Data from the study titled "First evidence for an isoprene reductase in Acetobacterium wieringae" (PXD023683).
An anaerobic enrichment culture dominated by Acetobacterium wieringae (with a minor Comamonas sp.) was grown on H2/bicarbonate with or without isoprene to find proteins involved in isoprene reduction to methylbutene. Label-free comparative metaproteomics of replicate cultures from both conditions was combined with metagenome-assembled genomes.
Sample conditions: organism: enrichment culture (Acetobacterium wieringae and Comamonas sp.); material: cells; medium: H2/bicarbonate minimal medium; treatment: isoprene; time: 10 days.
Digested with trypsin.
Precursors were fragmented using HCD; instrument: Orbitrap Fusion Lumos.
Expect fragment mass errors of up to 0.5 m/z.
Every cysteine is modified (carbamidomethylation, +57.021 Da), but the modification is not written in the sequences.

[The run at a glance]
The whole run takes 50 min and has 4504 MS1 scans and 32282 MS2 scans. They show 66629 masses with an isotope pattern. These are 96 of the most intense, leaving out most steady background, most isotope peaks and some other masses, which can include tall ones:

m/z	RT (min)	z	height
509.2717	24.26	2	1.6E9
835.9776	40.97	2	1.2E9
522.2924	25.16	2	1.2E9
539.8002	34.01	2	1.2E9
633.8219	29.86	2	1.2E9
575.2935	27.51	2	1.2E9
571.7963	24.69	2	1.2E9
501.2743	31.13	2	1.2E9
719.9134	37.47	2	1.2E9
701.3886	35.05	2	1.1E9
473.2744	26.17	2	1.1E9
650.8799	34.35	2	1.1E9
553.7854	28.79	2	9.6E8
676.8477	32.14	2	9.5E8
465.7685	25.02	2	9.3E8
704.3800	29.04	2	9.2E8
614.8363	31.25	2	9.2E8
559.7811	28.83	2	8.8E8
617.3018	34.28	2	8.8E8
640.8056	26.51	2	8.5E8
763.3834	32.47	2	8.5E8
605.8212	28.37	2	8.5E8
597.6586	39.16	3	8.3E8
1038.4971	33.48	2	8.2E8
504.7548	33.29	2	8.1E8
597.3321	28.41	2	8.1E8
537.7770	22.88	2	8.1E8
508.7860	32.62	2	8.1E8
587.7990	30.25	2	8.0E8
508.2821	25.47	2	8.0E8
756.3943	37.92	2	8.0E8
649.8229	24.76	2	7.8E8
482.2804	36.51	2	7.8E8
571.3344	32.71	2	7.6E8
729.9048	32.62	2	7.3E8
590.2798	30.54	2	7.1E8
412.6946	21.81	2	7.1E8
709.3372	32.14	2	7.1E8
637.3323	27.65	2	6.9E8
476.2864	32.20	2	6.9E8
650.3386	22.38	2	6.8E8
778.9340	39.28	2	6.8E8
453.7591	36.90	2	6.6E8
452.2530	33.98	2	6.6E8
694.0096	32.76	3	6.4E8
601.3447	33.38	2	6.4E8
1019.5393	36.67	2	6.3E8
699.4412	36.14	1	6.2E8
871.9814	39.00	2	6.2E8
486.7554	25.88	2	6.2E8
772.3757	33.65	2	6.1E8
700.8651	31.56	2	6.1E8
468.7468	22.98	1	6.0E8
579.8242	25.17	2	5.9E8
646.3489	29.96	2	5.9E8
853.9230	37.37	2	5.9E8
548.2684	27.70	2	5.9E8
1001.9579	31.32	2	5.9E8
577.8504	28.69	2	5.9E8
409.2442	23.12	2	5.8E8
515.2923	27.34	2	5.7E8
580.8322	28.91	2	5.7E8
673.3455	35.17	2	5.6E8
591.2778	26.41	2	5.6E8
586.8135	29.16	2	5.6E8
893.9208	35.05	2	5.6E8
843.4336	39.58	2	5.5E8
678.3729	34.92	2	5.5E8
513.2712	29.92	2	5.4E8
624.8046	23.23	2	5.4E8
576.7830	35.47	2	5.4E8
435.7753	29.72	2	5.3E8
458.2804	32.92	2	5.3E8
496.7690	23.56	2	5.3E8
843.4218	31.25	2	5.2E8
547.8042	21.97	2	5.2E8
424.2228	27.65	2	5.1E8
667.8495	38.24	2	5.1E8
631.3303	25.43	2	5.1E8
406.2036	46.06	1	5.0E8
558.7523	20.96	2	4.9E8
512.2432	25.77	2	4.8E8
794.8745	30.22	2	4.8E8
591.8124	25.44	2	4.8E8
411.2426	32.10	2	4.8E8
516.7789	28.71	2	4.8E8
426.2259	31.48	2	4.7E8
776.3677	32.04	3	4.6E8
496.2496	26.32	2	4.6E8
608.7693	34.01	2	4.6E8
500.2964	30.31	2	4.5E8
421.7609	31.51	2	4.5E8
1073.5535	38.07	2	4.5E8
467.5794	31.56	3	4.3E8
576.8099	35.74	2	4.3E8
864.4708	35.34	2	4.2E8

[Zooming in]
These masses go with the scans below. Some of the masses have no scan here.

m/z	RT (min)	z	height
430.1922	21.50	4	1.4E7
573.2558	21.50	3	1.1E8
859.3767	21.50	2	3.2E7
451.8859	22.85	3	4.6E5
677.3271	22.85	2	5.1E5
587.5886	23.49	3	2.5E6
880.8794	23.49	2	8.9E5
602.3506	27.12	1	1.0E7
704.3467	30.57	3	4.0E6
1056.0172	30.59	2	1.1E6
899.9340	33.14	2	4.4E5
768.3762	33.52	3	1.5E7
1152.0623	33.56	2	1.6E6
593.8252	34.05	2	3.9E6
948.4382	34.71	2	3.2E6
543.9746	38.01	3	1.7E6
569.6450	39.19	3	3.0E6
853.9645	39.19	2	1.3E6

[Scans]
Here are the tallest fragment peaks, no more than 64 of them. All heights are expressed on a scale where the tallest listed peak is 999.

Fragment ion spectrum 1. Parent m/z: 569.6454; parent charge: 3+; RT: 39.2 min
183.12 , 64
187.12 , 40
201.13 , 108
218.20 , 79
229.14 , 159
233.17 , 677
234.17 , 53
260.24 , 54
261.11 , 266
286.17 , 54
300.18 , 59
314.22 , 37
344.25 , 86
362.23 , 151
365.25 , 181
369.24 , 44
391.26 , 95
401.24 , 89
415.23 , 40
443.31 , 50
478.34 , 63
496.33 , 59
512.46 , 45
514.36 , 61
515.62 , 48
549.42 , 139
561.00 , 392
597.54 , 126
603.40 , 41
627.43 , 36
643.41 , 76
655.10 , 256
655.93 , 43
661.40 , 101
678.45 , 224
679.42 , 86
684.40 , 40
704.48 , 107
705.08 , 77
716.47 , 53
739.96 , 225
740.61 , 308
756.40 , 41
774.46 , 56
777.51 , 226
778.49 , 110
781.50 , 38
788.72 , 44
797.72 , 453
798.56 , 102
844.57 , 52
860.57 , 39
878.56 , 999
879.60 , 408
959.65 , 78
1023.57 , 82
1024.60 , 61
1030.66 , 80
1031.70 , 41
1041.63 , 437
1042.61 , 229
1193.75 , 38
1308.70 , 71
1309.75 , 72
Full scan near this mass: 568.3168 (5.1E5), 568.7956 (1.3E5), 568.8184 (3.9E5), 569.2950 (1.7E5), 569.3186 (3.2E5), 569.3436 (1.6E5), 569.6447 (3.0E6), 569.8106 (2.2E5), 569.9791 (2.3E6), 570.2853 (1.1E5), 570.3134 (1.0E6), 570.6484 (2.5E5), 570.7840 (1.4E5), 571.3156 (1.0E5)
Assigned peaks: 260.24 [y2], 187.12 [y3^2], 716.47 [y6], 844.57 [y7], 959.65 [y8], 1030.66 [y9], 344.25 [y9^3], 1193.75 [y10], 597.54 [y10^2], 1308.70 [y11], 655.10 [y11^2], 704.48 [y12^2], 739.96 [y13^2], 797.72 [y14^2], 229.14 [b2], 300.18 [b3], 514.36 [b5], 201.13 [a2], 1031.70 [y9 iso1], 1309.75 [y11 iso1]
Match: LDAVDYADKLTEIIK [confident]

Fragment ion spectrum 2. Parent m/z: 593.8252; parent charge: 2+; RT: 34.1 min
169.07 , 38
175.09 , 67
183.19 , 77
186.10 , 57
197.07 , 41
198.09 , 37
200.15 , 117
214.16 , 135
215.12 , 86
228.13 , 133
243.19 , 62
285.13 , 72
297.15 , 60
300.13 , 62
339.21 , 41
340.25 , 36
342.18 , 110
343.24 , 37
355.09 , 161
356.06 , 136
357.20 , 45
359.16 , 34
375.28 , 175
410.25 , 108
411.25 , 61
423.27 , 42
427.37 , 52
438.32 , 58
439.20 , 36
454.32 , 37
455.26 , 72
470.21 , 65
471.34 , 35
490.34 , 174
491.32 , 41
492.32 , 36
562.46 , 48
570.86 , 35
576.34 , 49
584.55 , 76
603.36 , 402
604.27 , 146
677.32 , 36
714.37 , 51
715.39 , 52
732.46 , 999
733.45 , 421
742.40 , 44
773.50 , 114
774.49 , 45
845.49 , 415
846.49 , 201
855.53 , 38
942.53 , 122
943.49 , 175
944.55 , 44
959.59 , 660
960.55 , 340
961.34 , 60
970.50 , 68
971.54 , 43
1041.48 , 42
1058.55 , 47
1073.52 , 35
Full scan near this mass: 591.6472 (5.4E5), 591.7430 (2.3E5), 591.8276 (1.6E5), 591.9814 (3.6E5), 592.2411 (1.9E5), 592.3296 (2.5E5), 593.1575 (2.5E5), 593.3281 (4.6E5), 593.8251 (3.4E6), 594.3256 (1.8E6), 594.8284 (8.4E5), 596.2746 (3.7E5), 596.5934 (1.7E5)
Assigned peaks: 175.09 [y1], 375.28 [y3], 490.34 [y4], 603.36 [y5], 732.46 [y6], 845.49 [y7], 423.27 [y7^2], 959.59 [y8], 1058.55 [y9], 228.13 [b3], 342.18 [b4], 455.26 [b5], 714.37 [y6-H2O], 715.39 [y6-NH3], 942.53 [y8-NH3], 438.32 [b5-NH3], 200.15 [a3], 491.32 [y4 iso1], 604.27 [y5 iso1], 733.45 [y6 iso1], 846.49 [y7 iso1], 960.55 [y8 iso1]
Match: GAVNIELDSLR [confident]

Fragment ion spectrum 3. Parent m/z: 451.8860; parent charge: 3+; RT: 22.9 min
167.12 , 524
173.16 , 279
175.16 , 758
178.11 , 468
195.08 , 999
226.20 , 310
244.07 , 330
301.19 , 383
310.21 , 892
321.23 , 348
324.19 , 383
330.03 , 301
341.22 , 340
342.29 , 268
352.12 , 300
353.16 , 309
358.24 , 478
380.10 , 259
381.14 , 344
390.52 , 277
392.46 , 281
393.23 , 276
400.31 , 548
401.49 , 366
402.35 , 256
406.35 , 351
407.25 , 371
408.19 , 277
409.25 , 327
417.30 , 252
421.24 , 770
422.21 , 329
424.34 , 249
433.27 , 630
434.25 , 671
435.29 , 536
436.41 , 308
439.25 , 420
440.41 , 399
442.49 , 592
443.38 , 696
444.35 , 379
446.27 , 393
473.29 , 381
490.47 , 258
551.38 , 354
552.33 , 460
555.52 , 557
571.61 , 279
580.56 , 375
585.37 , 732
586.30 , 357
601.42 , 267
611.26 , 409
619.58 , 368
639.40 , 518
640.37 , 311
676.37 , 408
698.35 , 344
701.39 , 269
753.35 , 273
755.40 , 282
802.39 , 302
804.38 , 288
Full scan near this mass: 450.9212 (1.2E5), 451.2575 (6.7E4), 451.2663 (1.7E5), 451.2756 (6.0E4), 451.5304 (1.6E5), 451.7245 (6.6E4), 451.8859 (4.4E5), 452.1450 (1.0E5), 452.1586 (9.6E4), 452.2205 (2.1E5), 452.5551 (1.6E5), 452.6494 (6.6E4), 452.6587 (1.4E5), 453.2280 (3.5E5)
Assigned peaks: 310.21 [y2], 439.25 [y3], 552.33 [y4], 639.40 [y5], 753.35 [y6], 580.56 [y9^2], 195.08 [b2], 473.29 [b4], 601.42 [b5], 301.19 [b5^2], 802.39 [b7], 167.12 [a2], 358.24 [b6^2 or b3]
Match: GHYDKNSIEYK [confident]

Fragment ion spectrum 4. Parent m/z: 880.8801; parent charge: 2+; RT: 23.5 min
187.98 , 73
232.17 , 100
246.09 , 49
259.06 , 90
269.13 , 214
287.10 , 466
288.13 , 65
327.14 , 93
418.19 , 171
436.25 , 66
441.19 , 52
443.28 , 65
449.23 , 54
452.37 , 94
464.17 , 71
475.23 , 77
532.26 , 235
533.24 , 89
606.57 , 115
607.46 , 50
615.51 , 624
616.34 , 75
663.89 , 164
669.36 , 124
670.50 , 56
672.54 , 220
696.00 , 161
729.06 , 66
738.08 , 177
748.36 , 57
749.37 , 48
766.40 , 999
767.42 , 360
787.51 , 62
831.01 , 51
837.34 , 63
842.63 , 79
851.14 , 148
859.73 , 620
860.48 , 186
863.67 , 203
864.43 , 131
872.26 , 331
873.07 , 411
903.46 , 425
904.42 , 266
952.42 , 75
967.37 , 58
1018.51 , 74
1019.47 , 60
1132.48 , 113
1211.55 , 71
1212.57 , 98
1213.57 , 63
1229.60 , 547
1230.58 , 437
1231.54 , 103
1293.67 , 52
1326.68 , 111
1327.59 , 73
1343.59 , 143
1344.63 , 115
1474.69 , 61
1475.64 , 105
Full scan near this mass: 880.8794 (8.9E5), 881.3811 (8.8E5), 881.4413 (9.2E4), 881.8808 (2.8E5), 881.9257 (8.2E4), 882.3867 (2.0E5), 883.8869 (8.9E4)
Assigned peaks: 232.17 [y2], 475.23 [y5], 669.36 [y7], 766.40 [y8], 903.46 [y9], 452.37 [y9^2], 1018.51 [y10], 1132.48 [y11], 1229.60 [y12], 1474.69 [y14], 738.08 [y14^2], 787.51 [y15^2], 831.01 [y16^2], 187.98 [b2], 287.10 [b3], 748.36 [y8-H2O], 443.28 [y9-H2O^2], 269.13 [b3-H2O], 259.06 [a3], 967.37 [a9], 418.19 [b4 or y4], 532.26 [b5 or y6], 615.51 [y12^2 or b11^2], 672.54 [y13^2 or b13^2], 1212.57 [y12-NH3 or b11-NH3], 1326.68 [y13-NH3 or b13-NH3], 1343.59 [y13 or b13], 872.26 [precursor-H2O^2], 670.50 [y7 iso1], 767.42 [y8 iso1], 904.42 [y9 iso1], 1019.47 [y10 iso1], 1230.58 [y12 iso1]
Match: [Carbamyl]-GSVMNPNDHPHGGGEGR [fairly confident]

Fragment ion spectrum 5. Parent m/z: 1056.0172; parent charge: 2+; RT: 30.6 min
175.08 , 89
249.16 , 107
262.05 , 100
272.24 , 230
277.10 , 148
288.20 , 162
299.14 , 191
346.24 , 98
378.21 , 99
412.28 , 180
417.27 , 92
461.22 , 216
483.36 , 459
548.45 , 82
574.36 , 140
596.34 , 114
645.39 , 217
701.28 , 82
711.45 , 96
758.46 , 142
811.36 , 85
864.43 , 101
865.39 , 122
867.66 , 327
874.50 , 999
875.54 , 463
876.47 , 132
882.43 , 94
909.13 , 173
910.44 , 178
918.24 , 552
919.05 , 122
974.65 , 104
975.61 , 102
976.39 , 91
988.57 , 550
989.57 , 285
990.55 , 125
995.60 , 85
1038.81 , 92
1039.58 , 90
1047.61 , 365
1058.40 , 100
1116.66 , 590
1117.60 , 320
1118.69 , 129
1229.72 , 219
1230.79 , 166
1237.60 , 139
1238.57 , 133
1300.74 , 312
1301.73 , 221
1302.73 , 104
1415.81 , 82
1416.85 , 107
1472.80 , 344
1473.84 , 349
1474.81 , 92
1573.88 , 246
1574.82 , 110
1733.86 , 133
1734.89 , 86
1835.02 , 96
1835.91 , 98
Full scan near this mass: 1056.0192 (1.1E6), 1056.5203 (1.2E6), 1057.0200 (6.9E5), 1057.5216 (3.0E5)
Assigned peaks: 175.08 [y1], 288.20 [y2], 417.27 [y3], 548.45 [y4], 874.50 [y7], 988.57 [y8], 1116.66 [y9], 1229.72 [y10], 1300.74 [y11], 1415.81 [y12], 1472.80 [y13], 1573.88 [y14], 1733.86 [y15], 867.66 [y15^2], 1835.02 [y16], 918.24 [y16^2], 974.65 [y17^2], 277.10 [b2], 378.21 [b3], 811.36 [b7], 882.43 [b8], 995.60 [b9], 1237.60 [b11], 909.13 [y16-H2O^2], 864.43 [b8-H2O], 865.39 [b8-NH3], 249.16 [a2], 875.54 [y7 iso1], 989.57 [y8 iso1], 1117.60 [y9 iso1], 1230.79 [y10 iso1], 1238.57 [b11 iso1], 1301.73 [y11 iso1], 1473.84 [y13 iso1], 1574.82 [y14 iso1], 1734.89 [y15 iso1], 1835.91 [y16 iso1]
Match: YLTCTGDAIKNPQTMEIR [confident]

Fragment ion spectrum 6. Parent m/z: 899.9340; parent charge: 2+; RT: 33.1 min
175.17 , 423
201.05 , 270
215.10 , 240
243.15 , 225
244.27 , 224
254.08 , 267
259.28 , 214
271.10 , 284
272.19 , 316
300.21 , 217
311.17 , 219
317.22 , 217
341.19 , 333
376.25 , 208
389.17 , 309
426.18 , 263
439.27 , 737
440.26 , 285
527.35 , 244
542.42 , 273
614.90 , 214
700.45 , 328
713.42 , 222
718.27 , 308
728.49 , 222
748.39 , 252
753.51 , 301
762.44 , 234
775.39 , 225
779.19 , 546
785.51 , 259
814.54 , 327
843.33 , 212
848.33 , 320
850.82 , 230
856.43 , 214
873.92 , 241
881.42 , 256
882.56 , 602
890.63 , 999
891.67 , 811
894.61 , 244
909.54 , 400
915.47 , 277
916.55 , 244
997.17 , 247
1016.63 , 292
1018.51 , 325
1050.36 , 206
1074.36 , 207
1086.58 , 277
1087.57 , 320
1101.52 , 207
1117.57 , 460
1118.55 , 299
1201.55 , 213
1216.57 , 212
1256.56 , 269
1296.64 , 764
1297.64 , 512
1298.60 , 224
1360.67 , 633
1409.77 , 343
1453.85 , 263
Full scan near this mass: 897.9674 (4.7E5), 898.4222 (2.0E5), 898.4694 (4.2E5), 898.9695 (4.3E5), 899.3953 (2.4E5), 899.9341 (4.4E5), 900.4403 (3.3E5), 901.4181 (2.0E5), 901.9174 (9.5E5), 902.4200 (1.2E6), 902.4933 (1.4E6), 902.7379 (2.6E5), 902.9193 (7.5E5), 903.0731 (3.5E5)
Assigned peaks: 175.17 [y1], 439.27 [y3], 909.54 [y7], 1409.77 [y11], 779.19 [y12^2], 243.15 [b2], 775.39 [b6], 1360.67 [b11], 762.44 [b12^2], 259.28 [y2-NH3], 215.10 [a2], 440.26 [y3 iso1]
Match: IEFNRDDIELDYTR [confident]

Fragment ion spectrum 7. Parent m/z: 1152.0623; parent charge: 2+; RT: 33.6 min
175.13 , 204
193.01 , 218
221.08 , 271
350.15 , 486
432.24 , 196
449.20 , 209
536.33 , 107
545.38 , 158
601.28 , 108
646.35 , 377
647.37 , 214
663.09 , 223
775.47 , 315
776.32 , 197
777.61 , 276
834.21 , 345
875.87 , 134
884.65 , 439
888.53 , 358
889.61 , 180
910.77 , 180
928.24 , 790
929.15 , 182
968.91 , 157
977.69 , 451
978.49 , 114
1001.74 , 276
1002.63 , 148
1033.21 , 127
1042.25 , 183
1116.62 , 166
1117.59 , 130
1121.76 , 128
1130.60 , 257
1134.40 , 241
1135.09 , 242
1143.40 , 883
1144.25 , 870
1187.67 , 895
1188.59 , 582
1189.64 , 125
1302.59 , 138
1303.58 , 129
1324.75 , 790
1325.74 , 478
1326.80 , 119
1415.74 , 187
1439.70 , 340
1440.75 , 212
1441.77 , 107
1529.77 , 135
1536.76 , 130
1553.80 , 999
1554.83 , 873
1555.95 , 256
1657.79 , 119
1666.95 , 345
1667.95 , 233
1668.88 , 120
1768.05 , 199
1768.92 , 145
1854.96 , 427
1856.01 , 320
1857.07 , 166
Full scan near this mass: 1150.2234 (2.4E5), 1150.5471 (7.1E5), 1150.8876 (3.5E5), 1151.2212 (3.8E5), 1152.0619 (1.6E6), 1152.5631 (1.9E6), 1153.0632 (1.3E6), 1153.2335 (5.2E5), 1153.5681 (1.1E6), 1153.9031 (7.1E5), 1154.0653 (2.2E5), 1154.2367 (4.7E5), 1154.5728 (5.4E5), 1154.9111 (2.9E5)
Assigned peaks: 175.13 [y1], 432.24 [y3], 545.38 [y4], 646.35 [y5], 775.47 [y6], 888.53 [y7], 1001.74 [y8], 1130.60 [y9], 1187.67 [y10], 1324.75 [y11], 663.09 [y11^2], 1439.70 [y12], 1553.80 [y13], 777.61 [y13^2], 1666.95 [y14], 834.21 [y14^2], 1768.05 [y15], 884.65 [y15^2], 1854.96 [y16], 928.24 [y16^2], 977.69 [y17^2], 1042.25 [y18^2], 221.08 [b2], 350.15 [b3], 449.20 [b4], 536.33 [b5], 1116.62 [b10], 1302.59 [b12], 1415.74 [b13], 1657.79 [b15], 1536.76 [y13-NH3], 1033.21 [y18-H2O^2], 193.01 [a2], 1143.40 [precursor-H2O^2], 776.32 [y6 iso1], 889.61 [y7 iso1], 1002.63 [y8 iso1], 1117.59 [b10 iso1], 1188.59 [y10 iso1], 1303.58 [b12 iso1], 1325.74 [y11 iso1], 1440.75 [y12 iso1], 1554.83 [y13 iso1], 1667.95 [y14 iso1], 1768.92 [y15 iso1], 1856.01 [y16 iso1]
Match: GYEVSTINDHGEIIETLQER [confident]

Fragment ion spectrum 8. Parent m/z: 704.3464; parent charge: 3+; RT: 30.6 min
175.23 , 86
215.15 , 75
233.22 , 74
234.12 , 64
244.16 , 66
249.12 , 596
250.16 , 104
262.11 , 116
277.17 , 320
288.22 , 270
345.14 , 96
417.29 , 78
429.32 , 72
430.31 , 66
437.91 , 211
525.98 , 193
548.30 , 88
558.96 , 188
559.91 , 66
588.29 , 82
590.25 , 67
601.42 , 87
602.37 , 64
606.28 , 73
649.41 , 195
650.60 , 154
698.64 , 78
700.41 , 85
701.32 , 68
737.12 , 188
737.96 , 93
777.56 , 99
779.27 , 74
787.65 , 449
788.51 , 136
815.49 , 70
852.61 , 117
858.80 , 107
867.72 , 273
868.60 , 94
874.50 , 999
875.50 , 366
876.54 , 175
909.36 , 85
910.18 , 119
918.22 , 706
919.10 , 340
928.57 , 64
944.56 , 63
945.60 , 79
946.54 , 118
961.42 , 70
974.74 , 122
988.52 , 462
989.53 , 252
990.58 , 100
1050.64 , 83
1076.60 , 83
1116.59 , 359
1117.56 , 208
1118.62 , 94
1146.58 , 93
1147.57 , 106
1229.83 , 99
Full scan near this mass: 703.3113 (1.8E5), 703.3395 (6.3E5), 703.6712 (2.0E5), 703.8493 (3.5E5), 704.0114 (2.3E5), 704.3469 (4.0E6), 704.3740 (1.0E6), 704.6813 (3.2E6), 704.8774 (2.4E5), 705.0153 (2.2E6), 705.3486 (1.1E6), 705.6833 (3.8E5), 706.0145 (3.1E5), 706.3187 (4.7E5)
The same neutral mass as scan 5, at another charge and at about the same time. Shared peaks include scan 5's y4, y7, y8, y9, y10, y15^2, y16^2 and y17^2.
Assigned peaks: 175.23 [y1], 288.22 [y2], 417.29 [y3], 548.30 [y4], 649.41 [y5], 777.56 [y6], 874.50 [y7], 437.91 [y7^2], 988.52 [y8], 1116.59 [y9], 558.96 [y9^2], 1229.83 [y10], 737.12 [y13^2], 787.65 [y14^2], 867.72 [y15^2], 918.22 [y16^2], 974.74 [y17^2], 277.17 [b2], 249.12 [a2], 698.64 [precursor-H2O^3], 875.50 [y7 iso1], 989.53 [y8 iso1], 1117.56 [y9 iso1]
Match: YLTCTGDAIKNPQTMEIR [confident]

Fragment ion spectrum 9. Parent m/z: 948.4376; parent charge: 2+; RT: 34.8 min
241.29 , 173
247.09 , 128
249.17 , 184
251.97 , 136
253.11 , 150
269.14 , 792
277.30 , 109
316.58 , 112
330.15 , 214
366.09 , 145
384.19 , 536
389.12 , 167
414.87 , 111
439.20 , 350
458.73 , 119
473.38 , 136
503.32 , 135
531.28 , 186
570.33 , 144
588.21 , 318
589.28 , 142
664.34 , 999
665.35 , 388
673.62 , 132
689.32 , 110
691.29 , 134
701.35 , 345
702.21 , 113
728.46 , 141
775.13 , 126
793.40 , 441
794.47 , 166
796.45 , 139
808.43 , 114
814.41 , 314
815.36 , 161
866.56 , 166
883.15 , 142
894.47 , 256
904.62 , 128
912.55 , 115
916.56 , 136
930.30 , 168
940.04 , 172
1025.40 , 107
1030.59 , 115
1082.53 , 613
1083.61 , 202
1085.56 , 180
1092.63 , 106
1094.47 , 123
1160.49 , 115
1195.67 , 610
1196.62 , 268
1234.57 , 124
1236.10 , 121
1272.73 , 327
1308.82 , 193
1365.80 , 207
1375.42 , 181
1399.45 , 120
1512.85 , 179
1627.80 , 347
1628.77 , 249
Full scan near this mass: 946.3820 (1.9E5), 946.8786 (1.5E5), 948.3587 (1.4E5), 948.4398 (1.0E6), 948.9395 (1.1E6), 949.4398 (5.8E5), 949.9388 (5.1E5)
Assigned peaks: 439.20 [y3], 664.34 [y5], 793.40 [y6], 894.47 [y7], 1025.40 [y8], 1082.53 [y9], 1195.67 [y10], 1308.82 [y11], 1365.80 [y12], 1512.85 [y13], 1627.80 [y14], 883.15 [y15^2], 269.14 [b2], 384.19 [b3], 531.28 [b4], 588.21 [b5], 701.35 [b6], 814.41 [b7], 366.09 [b3-H2O], 570.33 [b5-H2O], 796.45 [b7-H2O], 1085.56 [b10-H2O], 241.29 [a2], 503.32 [a4], 589.28 [b5 iso1], 665.35 [y5 iso1], 702.21 [b6 iso1], 794.47 [y6 iso1], 815.36 [b7 iso1], 1083.61 [y9 iso1], 1196.62 [y10 iso1], 1628.77 [y14 iso1]
Match: MHDFGIIGMTEPQYEK [confident]

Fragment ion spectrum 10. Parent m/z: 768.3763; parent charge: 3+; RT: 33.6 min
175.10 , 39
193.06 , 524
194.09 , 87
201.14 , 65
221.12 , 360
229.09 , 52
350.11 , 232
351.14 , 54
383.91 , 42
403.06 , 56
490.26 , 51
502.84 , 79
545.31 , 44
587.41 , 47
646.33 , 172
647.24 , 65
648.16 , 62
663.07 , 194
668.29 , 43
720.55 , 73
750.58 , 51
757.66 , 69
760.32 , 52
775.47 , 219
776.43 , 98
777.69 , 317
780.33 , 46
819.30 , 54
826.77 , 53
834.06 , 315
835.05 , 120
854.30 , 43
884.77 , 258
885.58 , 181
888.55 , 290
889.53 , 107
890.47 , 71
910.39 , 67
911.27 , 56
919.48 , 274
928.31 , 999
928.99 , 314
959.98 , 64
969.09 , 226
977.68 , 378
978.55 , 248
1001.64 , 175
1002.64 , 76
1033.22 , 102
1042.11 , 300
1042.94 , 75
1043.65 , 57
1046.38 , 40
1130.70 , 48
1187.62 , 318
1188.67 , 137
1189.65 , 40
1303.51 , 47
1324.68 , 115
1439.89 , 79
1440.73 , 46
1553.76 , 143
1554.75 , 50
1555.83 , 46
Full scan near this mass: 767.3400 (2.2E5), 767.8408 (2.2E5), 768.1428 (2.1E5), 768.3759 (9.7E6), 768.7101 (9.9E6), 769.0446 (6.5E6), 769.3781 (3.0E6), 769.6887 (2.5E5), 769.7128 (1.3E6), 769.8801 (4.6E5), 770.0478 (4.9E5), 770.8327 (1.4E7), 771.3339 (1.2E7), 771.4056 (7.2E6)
Same neutral mass as scan 7, in a different charge state and at about the same time. Shared peaks include scan 7's y11^2, y13, y13^2, y14^2, y15^2, y16^2, y17^2 and y18^2.
Assigned peaks: 175.10 [y1], 545.31 [y4], 646.33 [y5], 775.47 [y6], 888.55 [y7], 1001.64 [y8], 1130.70 [y9], 1187.62 [y10], 1324.68 [y11], 663.07 [y11^2], 720.55 [y12^2], 1553.76 [y13], 777.69 [y13^2], 834.06 [y14^2], 884.77 [y15^2], 928.31 [y16^2], 977.68 [y17^2], 1042.11 [y18^2], 221.12 [b2], 350.11 [b3], 587.41 [b11^2], 1033.22 [y18-H2O^2], 193.06 [a2], 351.14 [b3 iso1], 647.24 [y5 iso1], 776.43 [y6 iso1], 889.53 [y7 iso1], 1002.64 [y8 iso1], 1188.67 [y10 iso1], 1554.75 [y13 iso1]
Match: GYEVSTINDHGEIIETLQER [confident]

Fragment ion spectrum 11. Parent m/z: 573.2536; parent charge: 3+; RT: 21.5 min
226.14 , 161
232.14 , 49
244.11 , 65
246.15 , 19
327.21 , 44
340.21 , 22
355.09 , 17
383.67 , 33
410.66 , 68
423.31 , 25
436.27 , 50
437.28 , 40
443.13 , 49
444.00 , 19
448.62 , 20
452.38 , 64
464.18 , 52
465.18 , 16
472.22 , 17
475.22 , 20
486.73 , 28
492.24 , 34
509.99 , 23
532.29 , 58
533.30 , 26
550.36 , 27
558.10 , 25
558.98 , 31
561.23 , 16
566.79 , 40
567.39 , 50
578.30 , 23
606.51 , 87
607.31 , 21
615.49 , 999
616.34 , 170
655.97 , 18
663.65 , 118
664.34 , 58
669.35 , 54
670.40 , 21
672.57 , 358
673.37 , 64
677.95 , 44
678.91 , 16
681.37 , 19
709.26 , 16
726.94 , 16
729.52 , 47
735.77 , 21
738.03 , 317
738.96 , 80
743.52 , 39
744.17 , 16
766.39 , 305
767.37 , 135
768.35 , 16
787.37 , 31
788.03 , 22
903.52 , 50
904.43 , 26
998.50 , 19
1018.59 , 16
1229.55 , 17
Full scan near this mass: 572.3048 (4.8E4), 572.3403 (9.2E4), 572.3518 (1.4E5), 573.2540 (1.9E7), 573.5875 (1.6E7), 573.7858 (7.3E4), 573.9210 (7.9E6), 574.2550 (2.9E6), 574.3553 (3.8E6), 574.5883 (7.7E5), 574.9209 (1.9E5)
Relative to scan 4, the neutral mass is about 43.01 Da lighter. Shared peaks include scan 4's y2, y5, y7, y8, y9, y9^2, y12 and y14^2. Shifted by that mass: scan 4's b3 to 244.11.
Assigned peaks: 232.14 [y2], 475.22 [y5], 532.29 [y6], 669.35 [y7], 766.39 [y8], 383.67 [y8^2], 903.52 [y9], 452.38 [y9^2], 509.99 [y10^2], 566.79 [y11^2], 1229.55 [y12], 615.49 [y12^2], 672.57 [y13^2], 738.03 [y14^2], 244.11 [b3], 606.51 [y12-H2O^2], 226.14 [b3-H2O], 663.65 [y13-H2O^2 or y13-NH3^2], 533.30 [y6 iso1], 767.37 [y8 iso1], 904.43 [y9 iso1]
Match: GSVMNPNDHPHGGGEGR [confident]

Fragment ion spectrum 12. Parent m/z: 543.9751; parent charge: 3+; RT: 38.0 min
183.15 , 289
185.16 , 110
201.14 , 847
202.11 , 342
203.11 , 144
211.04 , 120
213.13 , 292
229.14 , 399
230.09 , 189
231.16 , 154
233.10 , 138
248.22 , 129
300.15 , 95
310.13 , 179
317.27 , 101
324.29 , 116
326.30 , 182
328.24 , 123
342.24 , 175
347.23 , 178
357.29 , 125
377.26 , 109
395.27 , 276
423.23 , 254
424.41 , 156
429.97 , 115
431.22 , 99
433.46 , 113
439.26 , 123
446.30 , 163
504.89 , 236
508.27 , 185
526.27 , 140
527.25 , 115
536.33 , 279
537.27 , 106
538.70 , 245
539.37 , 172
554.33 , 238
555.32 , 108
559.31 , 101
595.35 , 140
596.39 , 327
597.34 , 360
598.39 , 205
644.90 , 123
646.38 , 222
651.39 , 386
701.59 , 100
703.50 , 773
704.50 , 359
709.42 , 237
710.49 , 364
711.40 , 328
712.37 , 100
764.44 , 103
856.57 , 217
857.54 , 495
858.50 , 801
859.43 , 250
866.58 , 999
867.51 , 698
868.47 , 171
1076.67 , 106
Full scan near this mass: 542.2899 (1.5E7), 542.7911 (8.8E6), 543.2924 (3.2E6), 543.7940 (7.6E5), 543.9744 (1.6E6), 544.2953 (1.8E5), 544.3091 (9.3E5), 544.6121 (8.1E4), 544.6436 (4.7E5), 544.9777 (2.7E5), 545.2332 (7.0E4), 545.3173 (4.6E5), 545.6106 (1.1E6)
Assigned peaks: 248.22 [y2], 347.23 [y3], 446.30 [y4], 559.31 [y5], 646.38 [y6], 703.50 [y7], 866.58 [y8], 1076.67 [y10], 596.39 [y11^2], 644.90 [y12^2], 701.59 [y13^2], 229.14 [b2], 342.24 [b3], 439.26 [b4], 554.33 [b5], 651.39 [b6], 764.44 [b7], 201.14 [a2], 536.33 [b5-H2O or b10^2], 555.32 [b5 iso1], 704.50 [y7 iso1], 867.51 [y8 iso1]
Match: EVLPDPIYGSIVVTK [confident]

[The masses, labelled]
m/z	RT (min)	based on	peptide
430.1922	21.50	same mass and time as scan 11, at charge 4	GSVMNPNDHPHGGGEGR
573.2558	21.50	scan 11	GSVMNPNDHPHGGGEGR
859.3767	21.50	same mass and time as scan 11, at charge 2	GSVMNPNDHPHGGGEGR
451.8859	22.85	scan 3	GHYDKNSIEYK
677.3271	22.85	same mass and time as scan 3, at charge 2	GHYDKNSIEYK
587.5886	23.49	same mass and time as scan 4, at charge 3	[Carbamyl]-GSVMNPNDHPHGGGEGR
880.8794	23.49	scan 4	[Carbamyl]-GSVMNPNDHPHGGGEGR
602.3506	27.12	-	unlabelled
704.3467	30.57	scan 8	YLTCTGDAIKNPQTMEIR
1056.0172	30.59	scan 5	YLTCTGDAIKNPQTMEIR
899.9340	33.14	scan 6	IEFNRDDIELDYTR
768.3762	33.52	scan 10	GYEVSTINDHGEIIETLQER
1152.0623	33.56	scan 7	GYEVSTINDHGEIIETLQER
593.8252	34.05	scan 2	GAVNIELDSLR
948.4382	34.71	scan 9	MHDFGIIGMTEPQYEK
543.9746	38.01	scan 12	EVLPDPIYGSIVVTK
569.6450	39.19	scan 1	LDAVDYADKLTEIIK
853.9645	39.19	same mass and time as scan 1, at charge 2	LDAVDYADKLTEIIK